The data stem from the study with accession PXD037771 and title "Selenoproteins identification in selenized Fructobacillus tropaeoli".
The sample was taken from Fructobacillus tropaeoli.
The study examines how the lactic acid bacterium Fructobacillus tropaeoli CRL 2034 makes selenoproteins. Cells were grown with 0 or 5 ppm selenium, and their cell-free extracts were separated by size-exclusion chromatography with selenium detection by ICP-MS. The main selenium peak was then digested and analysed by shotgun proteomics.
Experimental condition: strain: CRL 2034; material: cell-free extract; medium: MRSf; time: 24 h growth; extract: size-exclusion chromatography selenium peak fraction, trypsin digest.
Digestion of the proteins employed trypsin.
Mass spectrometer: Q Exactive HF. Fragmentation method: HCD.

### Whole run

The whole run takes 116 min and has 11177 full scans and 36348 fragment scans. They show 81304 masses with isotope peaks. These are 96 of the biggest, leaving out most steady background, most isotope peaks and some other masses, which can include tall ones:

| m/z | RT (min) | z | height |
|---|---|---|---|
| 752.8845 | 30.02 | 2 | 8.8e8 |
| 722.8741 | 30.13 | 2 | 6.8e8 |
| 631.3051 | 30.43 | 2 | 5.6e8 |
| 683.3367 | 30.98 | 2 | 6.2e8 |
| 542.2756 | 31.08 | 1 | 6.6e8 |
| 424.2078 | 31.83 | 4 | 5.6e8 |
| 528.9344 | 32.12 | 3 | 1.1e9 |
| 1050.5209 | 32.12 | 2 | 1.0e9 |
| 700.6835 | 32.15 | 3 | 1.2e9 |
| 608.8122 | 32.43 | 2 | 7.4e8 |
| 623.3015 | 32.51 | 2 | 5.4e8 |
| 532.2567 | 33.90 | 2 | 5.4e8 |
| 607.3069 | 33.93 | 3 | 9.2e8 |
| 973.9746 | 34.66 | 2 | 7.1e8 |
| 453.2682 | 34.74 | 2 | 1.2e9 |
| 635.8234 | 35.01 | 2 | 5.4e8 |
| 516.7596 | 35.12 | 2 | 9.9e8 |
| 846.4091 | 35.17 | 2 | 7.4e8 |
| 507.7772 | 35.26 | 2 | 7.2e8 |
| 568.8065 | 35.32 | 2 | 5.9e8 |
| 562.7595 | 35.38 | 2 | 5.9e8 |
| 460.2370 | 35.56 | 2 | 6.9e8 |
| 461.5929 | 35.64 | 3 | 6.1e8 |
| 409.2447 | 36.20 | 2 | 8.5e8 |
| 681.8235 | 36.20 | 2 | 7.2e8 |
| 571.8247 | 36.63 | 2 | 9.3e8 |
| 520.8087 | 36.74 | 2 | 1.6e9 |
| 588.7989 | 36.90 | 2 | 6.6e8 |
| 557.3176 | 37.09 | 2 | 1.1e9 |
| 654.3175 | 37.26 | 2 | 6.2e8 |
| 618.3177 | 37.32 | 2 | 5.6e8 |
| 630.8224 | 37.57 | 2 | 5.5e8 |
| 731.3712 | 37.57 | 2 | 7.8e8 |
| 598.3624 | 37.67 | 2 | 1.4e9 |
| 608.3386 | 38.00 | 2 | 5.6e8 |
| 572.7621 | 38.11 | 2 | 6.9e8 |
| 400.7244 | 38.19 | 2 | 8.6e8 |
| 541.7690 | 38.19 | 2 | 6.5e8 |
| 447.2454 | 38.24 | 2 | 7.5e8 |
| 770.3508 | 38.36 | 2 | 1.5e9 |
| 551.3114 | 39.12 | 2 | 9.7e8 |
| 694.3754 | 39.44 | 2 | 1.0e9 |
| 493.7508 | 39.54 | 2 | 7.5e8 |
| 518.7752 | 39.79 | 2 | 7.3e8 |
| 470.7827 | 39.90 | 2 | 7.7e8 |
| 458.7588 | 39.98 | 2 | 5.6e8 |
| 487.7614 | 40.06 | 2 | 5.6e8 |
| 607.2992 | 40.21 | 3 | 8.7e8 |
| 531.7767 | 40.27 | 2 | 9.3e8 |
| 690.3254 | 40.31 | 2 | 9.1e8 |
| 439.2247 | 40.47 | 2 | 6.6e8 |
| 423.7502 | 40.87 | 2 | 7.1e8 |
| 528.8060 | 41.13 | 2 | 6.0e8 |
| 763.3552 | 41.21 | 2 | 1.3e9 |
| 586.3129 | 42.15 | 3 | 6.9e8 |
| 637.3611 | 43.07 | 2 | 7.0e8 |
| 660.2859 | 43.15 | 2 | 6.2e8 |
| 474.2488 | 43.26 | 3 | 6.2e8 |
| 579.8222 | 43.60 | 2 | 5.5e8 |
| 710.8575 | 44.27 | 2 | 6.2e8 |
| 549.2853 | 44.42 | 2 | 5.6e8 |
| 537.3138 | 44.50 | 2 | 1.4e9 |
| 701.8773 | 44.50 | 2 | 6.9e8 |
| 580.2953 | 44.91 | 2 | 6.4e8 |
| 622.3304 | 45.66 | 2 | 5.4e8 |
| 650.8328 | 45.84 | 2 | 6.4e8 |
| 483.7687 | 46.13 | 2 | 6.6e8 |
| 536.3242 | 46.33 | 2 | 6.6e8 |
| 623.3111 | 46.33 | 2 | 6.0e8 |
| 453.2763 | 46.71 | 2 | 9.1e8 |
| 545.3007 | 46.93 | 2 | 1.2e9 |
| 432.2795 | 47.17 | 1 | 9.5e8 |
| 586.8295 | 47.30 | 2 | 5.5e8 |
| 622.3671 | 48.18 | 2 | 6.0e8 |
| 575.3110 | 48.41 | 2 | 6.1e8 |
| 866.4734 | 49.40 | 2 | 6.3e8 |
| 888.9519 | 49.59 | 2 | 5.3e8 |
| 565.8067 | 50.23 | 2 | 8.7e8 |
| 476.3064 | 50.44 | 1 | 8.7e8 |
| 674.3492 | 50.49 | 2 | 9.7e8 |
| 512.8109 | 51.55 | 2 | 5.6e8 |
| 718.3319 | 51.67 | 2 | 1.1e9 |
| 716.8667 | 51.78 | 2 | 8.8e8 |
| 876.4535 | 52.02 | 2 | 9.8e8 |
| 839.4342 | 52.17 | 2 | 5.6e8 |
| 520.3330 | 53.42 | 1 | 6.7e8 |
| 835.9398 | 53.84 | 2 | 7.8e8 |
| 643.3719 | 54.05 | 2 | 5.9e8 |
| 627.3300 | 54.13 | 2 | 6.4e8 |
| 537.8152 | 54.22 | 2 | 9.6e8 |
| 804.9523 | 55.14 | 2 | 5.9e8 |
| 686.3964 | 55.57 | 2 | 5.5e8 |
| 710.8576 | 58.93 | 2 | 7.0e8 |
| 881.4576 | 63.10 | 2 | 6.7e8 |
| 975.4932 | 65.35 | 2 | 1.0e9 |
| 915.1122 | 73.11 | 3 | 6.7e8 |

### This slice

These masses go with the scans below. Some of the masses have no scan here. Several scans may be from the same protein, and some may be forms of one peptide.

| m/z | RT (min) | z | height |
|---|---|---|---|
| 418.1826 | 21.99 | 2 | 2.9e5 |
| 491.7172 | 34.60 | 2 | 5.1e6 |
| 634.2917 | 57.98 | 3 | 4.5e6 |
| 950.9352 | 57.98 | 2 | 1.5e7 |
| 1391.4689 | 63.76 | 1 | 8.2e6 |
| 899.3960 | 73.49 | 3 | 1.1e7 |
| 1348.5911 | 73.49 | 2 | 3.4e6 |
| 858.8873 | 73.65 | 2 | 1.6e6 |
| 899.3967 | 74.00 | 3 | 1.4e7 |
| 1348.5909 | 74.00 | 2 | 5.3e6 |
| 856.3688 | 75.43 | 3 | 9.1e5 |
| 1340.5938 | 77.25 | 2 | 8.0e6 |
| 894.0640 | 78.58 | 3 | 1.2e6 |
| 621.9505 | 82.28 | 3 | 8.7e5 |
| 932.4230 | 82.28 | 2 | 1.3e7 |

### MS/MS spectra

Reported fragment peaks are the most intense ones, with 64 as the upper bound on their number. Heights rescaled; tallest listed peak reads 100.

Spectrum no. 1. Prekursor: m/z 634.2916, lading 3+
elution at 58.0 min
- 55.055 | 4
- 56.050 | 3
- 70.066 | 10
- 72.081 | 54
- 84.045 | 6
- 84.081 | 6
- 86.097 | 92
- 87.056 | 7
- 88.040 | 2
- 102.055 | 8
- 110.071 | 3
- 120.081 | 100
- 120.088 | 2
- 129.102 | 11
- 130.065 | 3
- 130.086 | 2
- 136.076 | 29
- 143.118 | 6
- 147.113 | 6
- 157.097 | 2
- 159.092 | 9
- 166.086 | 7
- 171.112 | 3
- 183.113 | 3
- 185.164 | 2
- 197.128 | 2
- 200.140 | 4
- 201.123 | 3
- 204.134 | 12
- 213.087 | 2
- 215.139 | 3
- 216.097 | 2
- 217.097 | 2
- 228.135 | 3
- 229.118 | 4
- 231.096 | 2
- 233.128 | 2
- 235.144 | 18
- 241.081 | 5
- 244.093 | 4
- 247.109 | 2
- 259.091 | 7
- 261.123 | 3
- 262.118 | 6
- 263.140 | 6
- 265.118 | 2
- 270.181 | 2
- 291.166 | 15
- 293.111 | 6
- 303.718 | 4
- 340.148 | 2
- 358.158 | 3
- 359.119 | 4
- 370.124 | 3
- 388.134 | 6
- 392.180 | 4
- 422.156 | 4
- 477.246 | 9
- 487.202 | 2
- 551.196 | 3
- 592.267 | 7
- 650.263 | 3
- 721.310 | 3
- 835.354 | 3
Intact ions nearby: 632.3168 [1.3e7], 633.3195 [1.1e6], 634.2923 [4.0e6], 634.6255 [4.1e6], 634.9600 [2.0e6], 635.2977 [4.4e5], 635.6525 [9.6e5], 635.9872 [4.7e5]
Best match: VYEEEVGLFNEDWSGK - 0.99
From: D-lactate dehydrogenase (FTRO_0060350, A0A3F3HFV6)
Fragment annotation: 72.08 [imm V] | 84.05 [imm E-H2O] | 84.08 [imm K-NH3] | 86.10 [imm L/I] | 87.06 [imm N] | 88.04 [imm D] | 102.06 [imm E] | 120.08 [imm F] | 129.10 [y1-H2O] | 130.09 [y1-NH3] | 136.08 [imm Y] | 143.12 [int GL-CO] | 147.11 [y1] | 157.10 [int VG] | 159.09 [imm W] | 171.11 [int GL] | 201.12 [int EV-CO] | 204.13 [y2] | 216.10 [int NE-CO] | 229.12 [int EV] | 231.10 [int EE-CO] | 235.14 [a2] | 241.08 [int EE-H2O] | 244.09 [int NE] | 259.09 [int EE] | 262.12 [int FN] | 263.14 [b2] | 265.12 [int YE-CO] | 270.18 [int VGL] | 291.17 [y3] | 293.11 [int YE] | 340.15 [int EEV-H2O] | 358.16 [int EEV] | 359.12 [int NED] | 370.12 [int EEE-H2O] | 388.13 [int EEE] | 392.18 [b3] | 422.16 [int YEE] | 477.25 [y4] | 487.20 [int EEEV] | 551.20 [int YEEE] | 592.27 [y5] | 650.26 [b5] | 721.31 [y6] | 835.35 [y7]

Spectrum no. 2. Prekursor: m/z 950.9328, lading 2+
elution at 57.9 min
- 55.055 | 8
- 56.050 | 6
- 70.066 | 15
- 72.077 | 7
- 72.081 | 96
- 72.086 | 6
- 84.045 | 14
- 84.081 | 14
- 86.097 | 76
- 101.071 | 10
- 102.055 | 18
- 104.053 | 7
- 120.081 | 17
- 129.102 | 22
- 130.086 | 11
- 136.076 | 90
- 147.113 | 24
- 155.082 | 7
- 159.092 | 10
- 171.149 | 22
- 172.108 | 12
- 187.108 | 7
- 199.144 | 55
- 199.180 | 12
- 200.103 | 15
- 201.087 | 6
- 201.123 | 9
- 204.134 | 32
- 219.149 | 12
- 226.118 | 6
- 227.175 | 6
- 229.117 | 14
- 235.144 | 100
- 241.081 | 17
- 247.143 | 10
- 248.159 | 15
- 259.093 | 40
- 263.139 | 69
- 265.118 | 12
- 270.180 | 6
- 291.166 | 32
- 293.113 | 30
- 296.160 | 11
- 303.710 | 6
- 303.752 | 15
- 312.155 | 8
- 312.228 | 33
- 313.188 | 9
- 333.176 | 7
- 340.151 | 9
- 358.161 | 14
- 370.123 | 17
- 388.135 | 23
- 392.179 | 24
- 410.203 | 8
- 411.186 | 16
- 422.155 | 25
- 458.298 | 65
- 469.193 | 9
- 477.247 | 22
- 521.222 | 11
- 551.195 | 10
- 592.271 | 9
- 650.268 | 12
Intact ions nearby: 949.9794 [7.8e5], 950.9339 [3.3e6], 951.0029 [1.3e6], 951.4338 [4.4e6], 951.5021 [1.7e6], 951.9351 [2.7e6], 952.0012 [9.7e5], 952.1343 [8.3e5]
The same neutral mass as scan 1, in a different charge state and at about the same time. The peaks in common include scan 1's b2, b3, b5, y1, y2, y3, y4 and y5.
Best match: VYEEEVGLFNEDWSGK - 0.99
From: D-lactate dehydrogenase (FTRO_0060350, A0A3F3HFV6)
Fragment annotation: 72.08 [imm V] | 84.05 [imm E-H2O] | 84.08 [imm K-NH3] | 86.10 [imm L/I] | 102.06 [imm E] | 120.08 [imm F] | 129.10 [y1-H2O] | 130.09 [y1-NH3] | 136.08 [imm Y] | 147.11 [y1] | 159.09 [imm W] | 187.11 [y2-NH3] | 201.12 [int EV-CO] | 204.13 [y2] | 229.12 [int EV] | 235.14 [a2] | 241.08 [int EE-H2O] | 259.09 [int EE] | 263.14 [b2] | 265.12 [int YE-CO] | 270.18 [int VGL] | 291.17 [y3] | 293.11 [int YE] | 340.15 [int EEV-H2O] | 358.16 [int EEV] | 370.12 [int EEE-H2O] | 388.14 [int EEE] | 392.18 [b3] | 422.16 [int YEE] | 477.25 [y4] | 521.22 [b4] | 551.20 [int YEEE] | 592.27 [y5] | 650.27 [b5]

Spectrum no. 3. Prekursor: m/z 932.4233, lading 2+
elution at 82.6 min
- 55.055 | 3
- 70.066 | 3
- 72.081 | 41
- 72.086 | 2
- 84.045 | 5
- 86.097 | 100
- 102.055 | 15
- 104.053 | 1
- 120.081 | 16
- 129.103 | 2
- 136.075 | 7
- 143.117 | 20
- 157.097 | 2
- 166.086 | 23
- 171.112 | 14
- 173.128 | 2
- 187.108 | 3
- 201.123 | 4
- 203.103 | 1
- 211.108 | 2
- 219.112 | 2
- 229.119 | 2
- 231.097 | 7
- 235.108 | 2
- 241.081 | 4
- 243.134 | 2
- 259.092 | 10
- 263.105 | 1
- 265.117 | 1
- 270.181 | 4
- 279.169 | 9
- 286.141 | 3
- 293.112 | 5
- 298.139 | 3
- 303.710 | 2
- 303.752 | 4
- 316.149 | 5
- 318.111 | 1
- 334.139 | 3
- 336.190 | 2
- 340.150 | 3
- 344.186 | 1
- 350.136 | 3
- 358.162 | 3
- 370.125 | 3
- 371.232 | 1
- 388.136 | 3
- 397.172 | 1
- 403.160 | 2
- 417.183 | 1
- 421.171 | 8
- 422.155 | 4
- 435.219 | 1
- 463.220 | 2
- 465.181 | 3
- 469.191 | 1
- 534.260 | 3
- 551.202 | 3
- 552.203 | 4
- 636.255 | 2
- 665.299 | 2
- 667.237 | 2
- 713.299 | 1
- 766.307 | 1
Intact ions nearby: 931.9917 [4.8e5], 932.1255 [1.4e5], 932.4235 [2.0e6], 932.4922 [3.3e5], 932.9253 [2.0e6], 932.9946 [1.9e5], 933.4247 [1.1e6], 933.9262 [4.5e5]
Best match: ISDFAMDVYEEEVGLF - 0.99
From: D-lactate dehydrogenase (FTRO_0060350, A0A3F3HFV6)
Fragment annotation: 72.08 [imm V] | 84.05 [imm E-H2O] | 86.10 [imm L/I] | 102.06 [imm E] | 104.05 [imm M] | 120.08 [imm F] | 129.10 [int VG-CO] | 136.08 [imm Y] | 143.12 [int GL-CO] | 157.10 [int VG] | 166.09 [y1] | 171.11 [int GL] | 173.13 [a2] | 201.12 [b2] | 211.11 [int EV-H2O] | 219.11 [int FA] | 229.12 [int EV] | 231.10 [int EE-CO] | 241.08 [int EE-H2O] | 259.09 [int EE] | 265.12 [int YE-CO] | 270.18 [int VGL] | 279.17 [y2] | 286.14 [int EVG] | 293.11 [int YE] | 298.14 [b3-H2O] | 316.15 [b3] | 318.11 [int AMD] | 334.14 [int DFA] | 336.19 [y3] | 340.15 [int EEV-H2O] | 350.14 [int SDF] | 358.16 [int EEV] | 370.13 [int EEE-H2O] | 388.14 [int EEE] | 421.17 [int SDFA] | 422.16 [int YEE] | 463.22 [b4] | 465.18 [int DFAM] | 534.26 [b5] | 665.30 [b6]

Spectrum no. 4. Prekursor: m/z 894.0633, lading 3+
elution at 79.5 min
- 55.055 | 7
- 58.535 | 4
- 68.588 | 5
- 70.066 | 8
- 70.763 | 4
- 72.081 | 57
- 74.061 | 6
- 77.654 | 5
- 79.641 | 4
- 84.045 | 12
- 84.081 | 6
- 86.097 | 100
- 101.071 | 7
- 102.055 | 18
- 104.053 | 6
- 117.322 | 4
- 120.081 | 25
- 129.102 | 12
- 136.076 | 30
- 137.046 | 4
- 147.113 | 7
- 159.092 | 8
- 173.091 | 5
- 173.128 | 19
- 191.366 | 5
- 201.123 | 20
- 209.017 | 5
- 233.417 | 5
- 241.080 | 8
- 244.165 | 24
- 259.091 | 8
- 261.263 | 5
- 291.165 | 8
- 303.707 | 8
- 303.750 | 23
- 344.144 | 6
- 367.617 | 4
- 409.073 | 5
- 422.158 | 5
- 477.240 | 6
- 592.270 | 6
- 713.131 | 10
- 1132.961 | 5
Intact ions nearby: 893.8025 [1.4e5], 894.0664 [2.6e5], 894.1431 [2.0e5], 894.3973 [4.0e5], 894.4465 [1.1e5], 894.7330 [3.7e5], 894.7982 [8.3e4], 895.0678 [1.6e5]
Against scan 1, this peptide measures about 779.32 Da heavier. The peaks in common include scan 1's y1, y3, y4 and y5.
Best match: ISDFAMDVYEEEVGLFNEDWSGK - 0.60
From: D-lactate dehydrogenase (FTRO_0060350, A0A3F3HFV6), if the peptide is right
Fragment annotation: 72.08 [imm V] | 74.06 [y1^2+] | 84.05 [imm E-H2O] | 84.08 [imm K-NH3] | 86.10 [imm L/I] | 102.06 [imm E] | 104.05 [imm M] | 120.08 [imm F] | 129.10 [y1-H2O] | 136.08 [imm Y] | 147.11 [y1] | 159.09 [imm W] | 173.13 [a2] | 201.12 [b2] | 241.08 [int EE-H2O] | 259.09 [int EE] | 291.17 [y3] | 422.16 [int YEE] | 477.24 [y4] | 592.27 [y5]

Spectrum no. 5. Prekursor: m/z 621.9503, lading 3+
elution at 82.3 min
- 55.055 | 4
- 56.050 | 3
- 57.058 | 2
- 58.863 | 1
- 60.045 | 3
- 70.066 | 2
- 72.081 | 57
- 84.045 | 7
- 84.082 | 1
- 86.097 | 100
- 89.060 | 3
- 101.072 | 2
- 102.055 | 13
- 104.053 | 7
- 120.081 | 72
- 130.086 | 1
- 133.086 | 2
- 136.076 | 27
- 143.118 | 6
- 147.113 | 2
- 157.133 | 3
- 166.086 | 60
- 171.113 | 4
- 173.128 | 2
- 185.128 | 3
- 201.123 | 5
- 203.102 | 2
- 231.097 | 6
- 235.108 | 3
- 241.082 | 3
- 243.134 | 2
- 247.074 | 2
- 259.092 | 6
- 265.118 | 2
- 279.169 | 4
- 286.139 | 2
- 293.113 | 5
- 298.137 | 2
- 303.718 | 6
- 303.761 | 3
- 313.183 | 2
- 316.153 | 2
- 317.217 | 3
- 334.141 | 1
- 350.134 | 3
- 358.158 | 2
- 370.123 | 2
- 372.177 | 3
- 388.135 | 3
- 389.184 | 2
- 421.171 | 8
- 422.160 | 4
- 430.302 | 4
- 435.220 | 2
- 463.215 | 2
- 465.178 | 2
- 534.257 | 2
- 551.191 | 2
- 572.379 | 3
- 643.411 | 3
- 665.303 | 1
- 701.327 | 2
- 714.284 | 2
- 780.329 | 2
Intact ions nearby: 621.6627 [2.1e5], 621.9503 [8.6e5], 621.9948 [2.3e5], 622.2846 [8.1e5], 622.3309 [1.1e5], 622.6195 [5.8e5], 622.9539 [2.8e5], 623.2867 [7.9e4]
The same neutral mass as scan 3, in a different charge state and at about the same time. The peaks in common include that scan's b2, b3, b4, b5, b6, y1 and y2.
Best match: ISDFAMDVYEEEVGLF - 0.99
From: D-lactate dehydrogenase (FTRO_0060350, A0A3F3HFV6)
Fragment annotation: 60.05 [imm S] | 72.08 [imm V] | 84.05 [imm E-H2O] | 86.10 [imm L/I] | 102.06 [imm E] | 104.05 [imm M] | 120.08 [imm F] | 136.08 [imm Y] | 143.12 [int GL-CO] | 166.09 [y1] | 171.11 [int GL] | 173.13 [a2] | 201.12 [b2] | 231.10 [int EE-CO] | 241.08 [int EE-H2O] | 247.07 [int MD] | 259.09 [int EE] | 265.12 [int YE-CO] | 279.17 [y2] | 286.14 [int EVG] | 293.11 [int YE] | 298.14 [b3-H2O] | 316.15 [b3] | 334.14 [int DFA] | 350.13 [int SDF] | 370.12 [int EEE-H2O] | 388.14 [int EEE] | 421.17 [int SDFA] | 422.16 [int YEE] | 463.22 [b4] | 465.18 [int DFAM] | 534.26 [b5] | 665.30 [b6] | 780.33 [b7]

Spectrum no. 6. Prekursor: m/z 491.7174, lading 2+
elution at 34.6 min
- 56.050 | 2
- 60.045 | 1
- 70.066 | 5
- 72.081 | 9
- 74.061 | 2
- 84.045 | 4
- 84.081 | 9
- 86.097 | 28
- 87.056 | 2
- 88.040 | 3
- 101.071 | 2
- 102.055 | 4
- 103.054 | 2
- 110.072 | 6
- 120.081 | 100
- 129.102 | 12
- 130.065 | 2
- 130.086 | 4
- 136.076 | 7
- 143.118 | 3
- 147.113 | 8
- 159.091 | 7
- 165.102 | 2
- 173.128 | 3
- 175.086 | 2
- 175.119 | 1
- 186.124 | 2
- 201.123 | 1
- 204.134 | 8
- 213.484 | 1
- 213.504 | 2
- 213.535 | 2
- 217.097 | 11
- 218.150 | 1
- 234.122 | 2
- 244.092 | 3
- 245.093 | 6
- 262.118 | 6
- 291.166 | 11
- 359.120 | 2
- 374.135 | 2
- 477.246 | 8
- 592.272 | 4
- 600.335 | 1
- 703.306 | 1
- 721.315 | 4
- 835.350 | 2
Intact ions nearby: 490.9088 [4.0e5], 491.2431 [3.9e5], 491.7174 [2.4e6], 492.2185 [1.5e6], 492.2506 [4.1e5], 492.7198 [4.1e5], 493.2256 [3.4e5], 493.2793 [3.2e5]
Against scan 2, this peptide measures about 918.43 Da lighter. The peaks in common include that scan's y1, y2, y3, y4 and y5.
Best match: FNEDWSGK - 0.99
From: D-lactate dehydrogenase (FTRO_0060350, A0A3F3HFV6)
Fragment annotation: 60.05 [imm S] | 84.05 [imm E-H2O] | 84.08 [imm K-NH3] | 87.06 [imm N] | 88.04 [imm D] | 102.06 [imm E] | 120.08 [imm F] | 129.10 [y1-H2O] | 130.09 [y1-NH3] | 147.11 [y1] | 159.09 [imm W] | 186.12 [y2-H2O] | 204.13 [y2] | 234.12 [a2] | 244.09 [int NE] | 245.09 [b2-NH3] | 262.12 [b2] | 291.17 [y3] | 359.12 [int NED] | 374.14 [b3-NH3] | 477.25 [y4] | 592.27 [y5] | 703.31 [y6-H2O] | 721.32 [y6] | 835.35 [y7]

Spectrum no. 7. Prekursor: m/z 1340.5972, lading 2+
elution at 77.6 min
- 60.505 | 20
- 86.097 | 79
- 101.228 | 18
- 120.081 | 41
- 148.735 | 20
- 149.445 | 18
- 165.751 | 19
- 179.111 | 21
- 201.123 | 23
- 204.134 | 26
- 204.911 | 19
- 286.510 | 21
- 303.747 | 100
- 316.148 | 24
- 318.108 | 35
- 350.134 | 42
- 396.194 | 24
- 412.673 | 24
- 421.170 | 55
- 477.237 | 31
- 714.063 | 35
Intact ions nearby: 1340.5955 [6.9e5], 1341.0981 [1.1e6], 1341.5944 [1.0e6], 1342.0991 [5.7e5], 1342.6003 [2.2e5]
Best match: ISDFAMDVYEEEVGLFNEDWSGK - 0.60
From: D-lactate dehydrogenase (FTRO_0060350, A0A3F3HFV6), if the peptide is right
Fragment annotation: 86.10 [imm L/I] | 120.08 [imm F] | 201.12 [b2] | 204.13 [y2] | 316.15 [b3] | 350.13 [int SDF] | 421.17 [int SDFA] | 477.24 [y4]

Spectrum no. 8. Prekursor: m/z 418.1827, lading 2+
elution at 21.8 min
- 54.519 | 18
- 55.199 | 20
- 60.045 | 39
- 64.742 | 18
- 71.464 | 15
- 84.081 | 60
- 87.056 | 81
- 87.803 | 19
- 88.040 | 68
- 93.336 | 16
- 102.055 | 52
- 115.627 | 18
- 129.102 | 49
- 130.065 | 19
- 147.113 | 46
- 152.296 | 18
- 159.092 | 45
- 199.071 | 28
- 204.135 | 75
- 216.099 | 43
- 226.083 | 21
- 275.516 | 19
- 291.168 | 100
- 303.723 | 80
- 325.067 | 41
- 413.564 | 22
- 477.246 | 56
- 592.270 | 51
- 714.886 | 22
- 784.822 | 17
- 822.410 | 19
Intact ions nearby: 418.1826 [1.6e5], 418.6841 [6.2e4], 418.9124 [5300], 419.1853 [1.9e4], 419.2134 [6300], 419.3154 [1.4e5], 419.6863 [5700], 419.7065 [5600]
Compared with scan 6, this peptide measures about 147.07 Da lighter. The peaks in common include scan 6's y1, y2, y3, y4 and y5.
Best match: NEDWSGK - 0.99
From: D-lactate dehydrogenase (FTRO_0060350, A0A3F3HFV6)
Fragment annotation: 60.05 [imm S] | 84.08 [imm K-NH3] | 87.06 [a1] | 88.04 [imm D] | 102.06 [imm E] | 129.10 [y1-H2O] | 147.11 [y1] | 159.09 [imm W] | 204.14 [y2] | 216.10 [a2] | 226.08 [b2-H2O] | 291.17 [y3] | 477.25 [y4] | 592.27 [y5]

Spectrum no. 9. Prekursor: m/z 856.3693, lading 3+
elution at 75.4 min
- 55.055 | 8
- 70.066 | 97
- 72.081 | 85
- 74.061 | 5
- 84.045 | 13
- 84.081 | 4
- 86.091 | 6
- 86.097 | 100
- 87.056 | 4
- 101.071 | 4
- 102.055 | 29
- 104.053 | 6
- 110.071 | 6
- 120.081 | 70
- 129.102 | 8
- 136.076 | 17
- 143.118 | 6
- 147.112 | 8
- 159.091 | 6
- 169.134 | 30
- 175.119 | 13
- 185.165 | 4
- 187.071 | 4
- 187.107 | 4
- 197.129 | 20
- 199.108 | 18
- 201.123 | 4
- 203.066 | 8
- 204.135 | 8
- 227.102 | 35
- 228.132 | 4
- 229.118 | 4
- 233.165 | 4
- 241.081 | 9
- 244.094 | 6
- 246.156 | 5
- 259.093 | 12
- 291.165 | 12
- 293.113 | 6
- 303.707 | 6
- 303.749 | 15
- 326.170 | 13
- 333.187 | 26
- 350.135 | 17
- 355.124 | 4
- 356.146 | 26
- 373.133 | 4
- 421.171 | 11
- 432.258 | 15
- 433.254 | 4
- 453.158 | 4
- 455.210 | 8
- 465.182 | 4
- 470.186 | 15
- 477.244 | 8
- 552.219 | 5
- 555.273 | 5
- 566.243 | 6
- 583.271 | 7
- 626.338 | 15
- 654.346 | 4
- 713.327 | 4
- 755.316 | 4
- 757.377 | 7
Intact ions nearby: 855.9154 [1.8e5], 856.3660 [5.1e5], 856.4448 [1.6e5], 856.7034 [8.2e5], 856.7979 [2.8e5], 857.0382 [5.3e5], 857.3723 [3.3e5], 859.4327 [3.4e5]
Against scan 1, the neutral mass is about 666.23 Da heavier. The peaks in common include that scan's y1, y2, y3 and y4.
Best match: SDFAMDVYEEEVGLFNEDWSGK - 0.55
From: D-lactate dehydrogenase (FTRO_0060350, A0A3F3HFV6), if the peptide is right
Fragment annotation: 72.08 [imm V] | 74.06 [y1^2+] | 84.05 [imm E-H2O] | 84.08 [imm K-NH3] | 86.10 [imm L/I] | 87.06 [imm N] | 102.06 [imm E] | 104.05 [imm M] | 120.08 [imm F] | 129.10 [y1-H2O] | 136.08 [imm Y] | 147.11 [y1] | 159.09 [imm W] | 187.11 [y2-NH3] | 203.07 [b2] | 204.14 [y2] | 291.17 [y3] | 350.14 [b3] | 421.17 [b4] | 465.18 [int DFAM] | 477.24 [y4] | 552.22 [b5]

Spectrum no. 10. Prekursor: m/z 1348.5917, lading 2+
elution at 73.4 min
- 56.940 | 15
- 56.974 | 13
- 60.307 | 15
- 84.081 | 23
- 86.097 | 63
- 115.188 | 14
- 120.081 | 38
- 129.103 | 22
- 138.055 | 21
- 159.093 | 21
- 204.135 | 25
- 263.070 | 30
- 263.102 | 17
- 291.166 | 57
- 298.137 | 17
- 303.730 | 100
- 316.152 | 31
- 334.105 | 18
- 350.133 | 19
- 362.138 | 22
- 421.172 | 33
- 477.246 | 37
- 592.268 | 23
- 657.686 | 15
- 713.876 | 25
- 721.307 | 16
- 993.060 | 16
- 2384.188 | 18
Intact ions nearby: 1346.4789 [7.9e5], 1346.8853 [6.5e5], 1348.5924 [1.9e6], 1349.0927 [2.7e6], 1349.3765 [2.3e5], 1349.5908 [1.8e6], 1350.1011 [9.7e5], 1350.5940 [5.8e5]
Against scan 1, the neutral mass is about 795.32 Da heavier. Shared peaks include that scan's y2, y3, y4, y5 and y6.
Best match: ISDFAM[Oxidation]DVYEEEVGLFNEDWSGK - 0.90
From: D-lactate dehydrogenase (FTRO_0060350, A0A3F3HFV6)
Fragment annotation: 84.08 [imm K-NH3] | 86.10 [imm L/I] | 120.08 [imm F] | 129.10 [y1-H2O] | 159.09 [imm W] | 204.14 [y2] | 263.07 [int M[Oxidation]D] | 263.10 [int DF] | 291.17 [y3] | 298.14 [b3-H2O] | 316.15 [b3] | 334.11 [int AM[Oxidation]D] | 350.13 [int SDF] | 362.14 [int M[Oxidation]DV] | 421.17 [int SDFA] | 477.25 [y4] | 592.27 [y5] | 721.31 [y6]

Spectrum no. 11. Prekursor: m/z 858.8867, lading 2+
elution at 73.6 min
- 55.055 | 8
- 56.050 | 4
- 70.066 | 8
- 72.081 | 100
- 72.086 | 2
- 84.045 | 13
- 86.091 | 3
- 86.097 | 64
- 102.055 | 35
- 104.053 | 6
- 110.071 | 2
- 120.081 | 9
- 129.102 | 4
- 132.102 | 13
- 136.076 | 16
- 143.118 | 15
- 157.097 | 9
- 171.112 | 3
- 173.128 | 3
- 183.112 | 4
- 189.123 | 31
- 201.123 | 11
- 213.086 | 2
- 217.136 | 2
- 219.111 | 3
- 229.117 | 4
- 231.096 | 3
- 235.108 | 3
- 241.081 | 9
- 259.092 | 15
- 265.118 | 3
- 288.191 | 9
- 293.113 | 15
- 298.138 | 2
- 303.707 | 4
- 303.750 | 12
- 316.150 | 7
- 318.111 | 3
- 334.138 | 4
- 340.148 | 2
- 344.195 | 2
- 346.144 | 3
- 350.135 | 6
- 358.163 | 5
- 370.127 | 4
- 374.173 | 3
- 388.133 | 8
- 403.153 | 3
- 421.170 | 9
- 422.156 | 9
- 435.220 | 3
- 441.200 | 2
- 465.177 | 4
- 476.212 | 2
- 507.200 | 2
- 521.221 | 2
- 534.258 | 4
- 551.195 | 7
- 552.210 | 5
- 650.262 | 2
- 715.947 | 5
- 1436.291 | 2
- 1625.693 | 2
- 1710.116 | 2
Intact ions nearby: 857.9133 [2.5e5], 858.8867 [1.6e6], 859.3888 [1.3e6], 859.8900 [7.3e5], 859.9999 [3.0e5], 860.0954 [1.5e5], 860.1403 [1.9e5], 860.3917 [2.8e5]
Compared with scan 5, the neutral mass is about 147.07 Da lighter. Shared peaks include that scan's b2, b3 and b5. Moved by the same mass: scan 5's y2 to 132.10 (y1 here).
Best match: ISDFAMDVYEEEVGL - 0.80
From: D-lactate dehydrogenase (FTRO_0060350, A0A3F3HFV6), if the peptide is right
Fragment annotation: 72.08 [imm V] | 84.05 [imm E-H2O] | 86.10 [imm L/I] | 102.06 [imm E] | 104.05 [imm M] | 120.08 [imm F] | 129.10 [int VG-CO] | 132.10 [y1] | 136.08 [imm Y] | 157.10 [int VG] | 171.11 [y2-H2O] | 173.13 [a2] | 183.11 [b2-H2O] | 189.12 [y2] | 201.12 [b2] | 219.11 [int FA] | 229.12 [int EV] | 231.10 [int EE-CO] | 241.08 [int EE-H2O] | 259.09 [int EE] | 265.12 [int YE-CO] | 288.19 [y3] | 293.11 [int YE] | 298.14 [b3-H2O] | 316.15 [b3] | 318.11 [int AMD] | 334.14 [int DFA] | 340.15 [int EEV-H2O] | 346.14 [int MDV] | 350.14 [int SDF] | 358.16 [int EEV] | 370.13 [int EEE-H2O] | 388.13 [int EEE] | 421.17 [int SDFA] | 422.16 [int YEE] | 465.18 [int DFAM] | 521.22 [int VYEE] | 534.26 [b5] | 551.20 [int YEEE]

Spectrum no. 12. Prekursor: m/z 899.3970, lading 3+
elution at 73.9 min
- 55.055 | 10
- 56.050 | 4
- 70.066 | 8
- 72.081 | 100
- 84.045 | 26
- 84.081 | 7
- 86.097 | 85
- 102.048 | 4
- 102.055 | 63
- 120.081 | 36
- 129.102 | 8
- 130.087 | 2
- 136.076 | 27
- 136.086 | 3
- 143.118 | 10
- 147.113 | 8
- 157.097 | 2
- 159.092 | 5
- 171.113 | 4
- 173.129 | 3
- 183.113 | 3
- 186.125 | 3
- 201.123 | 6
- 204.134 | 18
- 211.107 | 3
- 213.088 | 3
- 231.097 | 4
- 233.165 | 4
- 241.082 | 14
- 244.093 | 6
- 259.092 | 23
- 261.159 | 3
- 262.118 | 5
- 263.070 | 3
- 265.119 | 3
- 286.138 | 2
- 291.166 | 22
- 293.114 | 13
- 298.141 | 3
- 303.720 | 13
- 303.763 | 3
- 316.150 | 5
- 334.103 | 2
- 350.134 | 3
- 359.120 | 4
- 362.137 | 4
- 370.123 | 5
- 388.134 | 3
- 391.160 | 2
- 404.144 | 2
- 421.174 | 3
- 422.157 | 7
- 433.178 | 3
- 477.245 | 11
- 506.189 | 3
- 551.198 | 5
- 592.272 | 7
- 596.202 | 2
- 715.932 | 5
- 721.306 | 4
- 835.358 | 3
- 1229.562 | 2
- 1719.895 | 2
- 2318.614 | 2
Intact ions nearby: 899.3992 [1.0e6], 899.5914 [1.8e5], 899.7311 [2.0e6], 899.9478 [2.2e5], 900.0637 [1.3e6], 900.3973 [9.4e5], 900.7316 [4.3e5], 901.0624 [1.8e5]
The same neutral mass as scan 10, at another charge and at about the same time. Shared peaks include that scan's b3, y2, y3, y4 and y5.
Best match: ISDFAM[Oxidation]DVYEEEVGLFNEDWSGK - 0.90
From: D-lactate dehydrogenase (FTRO_0060350, A0A3F3HFV6)
Fragment annotation: 72.08 [imm V] | 84.05 [imm E-H2O] | 84.08 [imm K-NH3] | 86.10 [imm L/I] | 102.06 [imm E] | 120.08 [imm F] | 129.10 [y1-H2O] | 130.09 [y1-NH3] | 136.08 [imm Y] | 143.12 [int GL-CO] | 147.11 [y1] | 157.10 [int VG] | 159.09 [imm W] | 171.11 [int GL] | 173.13 [a2] | 183.11 [b2-H2O] | 186.13 [y2-H2O] | 201.12 [b2] | 204.13 [y2] | 231.10 [int EE-CO] | 233.17 [int LF-CO] | 241.08 [int EE-H2O] | 244.09 [int NE] | 259.09 [int EE] | 261.16 [int LF] | 262.12 [int FN] | 263.07 [int M[Oxidation]D] | 265.12 [int YE-CO] | 286.14 [int EVG] | 291.17 [y3] | 293.11 [int YE] | 298.14 [b3-H2O] | 316.15 [b3] | 350.13 [int SDF] | 359.12 [int NED] | 362.14 [int M[Oxidation]DV] | 370.12 [int EEE-H2O] | 388.13 [int EEE] | 391.16 [int FNE] | 404.14 [int YEE-H2O] | 421.17 [int SDFA] | 422.16 [int YEE] | 433.18 [int AM[Oxidation]DV] | 477.25 [y4] | 506.19 [int FNED] | 551.20 [int YEEE] | 592.27 [y5] | 835.36 [y7]

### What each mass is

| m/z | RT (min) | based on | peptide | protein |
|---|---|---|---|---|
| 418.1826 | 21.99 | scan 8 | NEDWSGK | D-lactate dehydrogenase (A0A3F3HFV6) |
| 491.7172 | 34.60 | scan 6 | FNEDWSGK | D-lactate dehydrogenase (A0A3F3HFV6) |
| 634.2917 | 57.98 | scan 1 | VYEEEVGLFNEDWSGK | D-lactate dehydrogenase (A0A3F3HFV6) |
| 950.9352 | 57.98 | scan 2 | VYEEEVGLFNEDWSGK | D-lactate dehydrogenase (A0A3F3HFV6) |
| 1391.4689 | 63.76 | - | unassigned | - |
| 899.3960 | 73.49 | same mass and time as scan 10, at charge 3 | ISDFAM[Oxidation]DVYEEEVGLFNEDWSGK | D-lactate dehydrogenase (A0A3F3HFV6) |
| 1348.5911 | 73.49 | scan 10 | ISDFAM[Oxidation]DVYEEEVGLFNEDWSGK | D-lactate dehydrogenase (A0A3F3HFV6) |
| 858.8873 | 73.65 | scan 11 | ISDFAMDVYEEEVGL (uncertain) | D-lactate dehydrogenase (A0A3F3HFV6), if the peptide is right |
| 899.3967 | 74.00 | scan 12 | ISDFAM[Oxidation]DVYEEEVGLFNEDWSGK | D-lactate dehydrogenase (A0A3F3HFV6) |
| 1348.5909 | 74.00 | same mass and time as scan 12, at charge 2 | ISDFAM[Oxidation]DVYEEEVGLFNEDWSGK | D-lactate dehydrogenase (A0A3F3HFV6) |
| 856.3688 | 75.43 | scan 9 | SDFAMDVYEEEVGLFNEDWSGK (uncertain) | D-lactate dehydrogenase (A0A3F3HFV6), if the peptide is right |
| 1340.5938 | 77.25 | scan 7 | ISDFAMDVYEEEVGLFNEDWSGK (uncertain) | D-lactate dehydrogenase (A0A3F3HFV6), if the peptide is right |
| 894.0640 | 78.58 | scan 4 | ISDFAMDVYEEEVGLFNEDWSGK (uncertain) | D-lactate dehydrogenase (A0A3F3HFV6), if the peptide is right |
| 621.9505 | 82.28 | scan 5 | ISDFAMDVYEEEVGLF | D-lactate dehydrogenase (A0A3F3HFV6) |
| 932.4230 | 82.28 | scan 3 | ISDFAMDVYEEEVGLF | D-lactate dehydrogenase (A0A3F3HFV6) |

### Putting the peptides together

- Scans 1, 2, 3, 5, 6, 8, 10 and 12: 5 peptides of D-lactate dehydrogenase (FTRO_0060350, A0A3F3HFV6). These scans cover residues 253-275 of its 331 residues. Scans 4, 7, 9 and 11 may belong here too.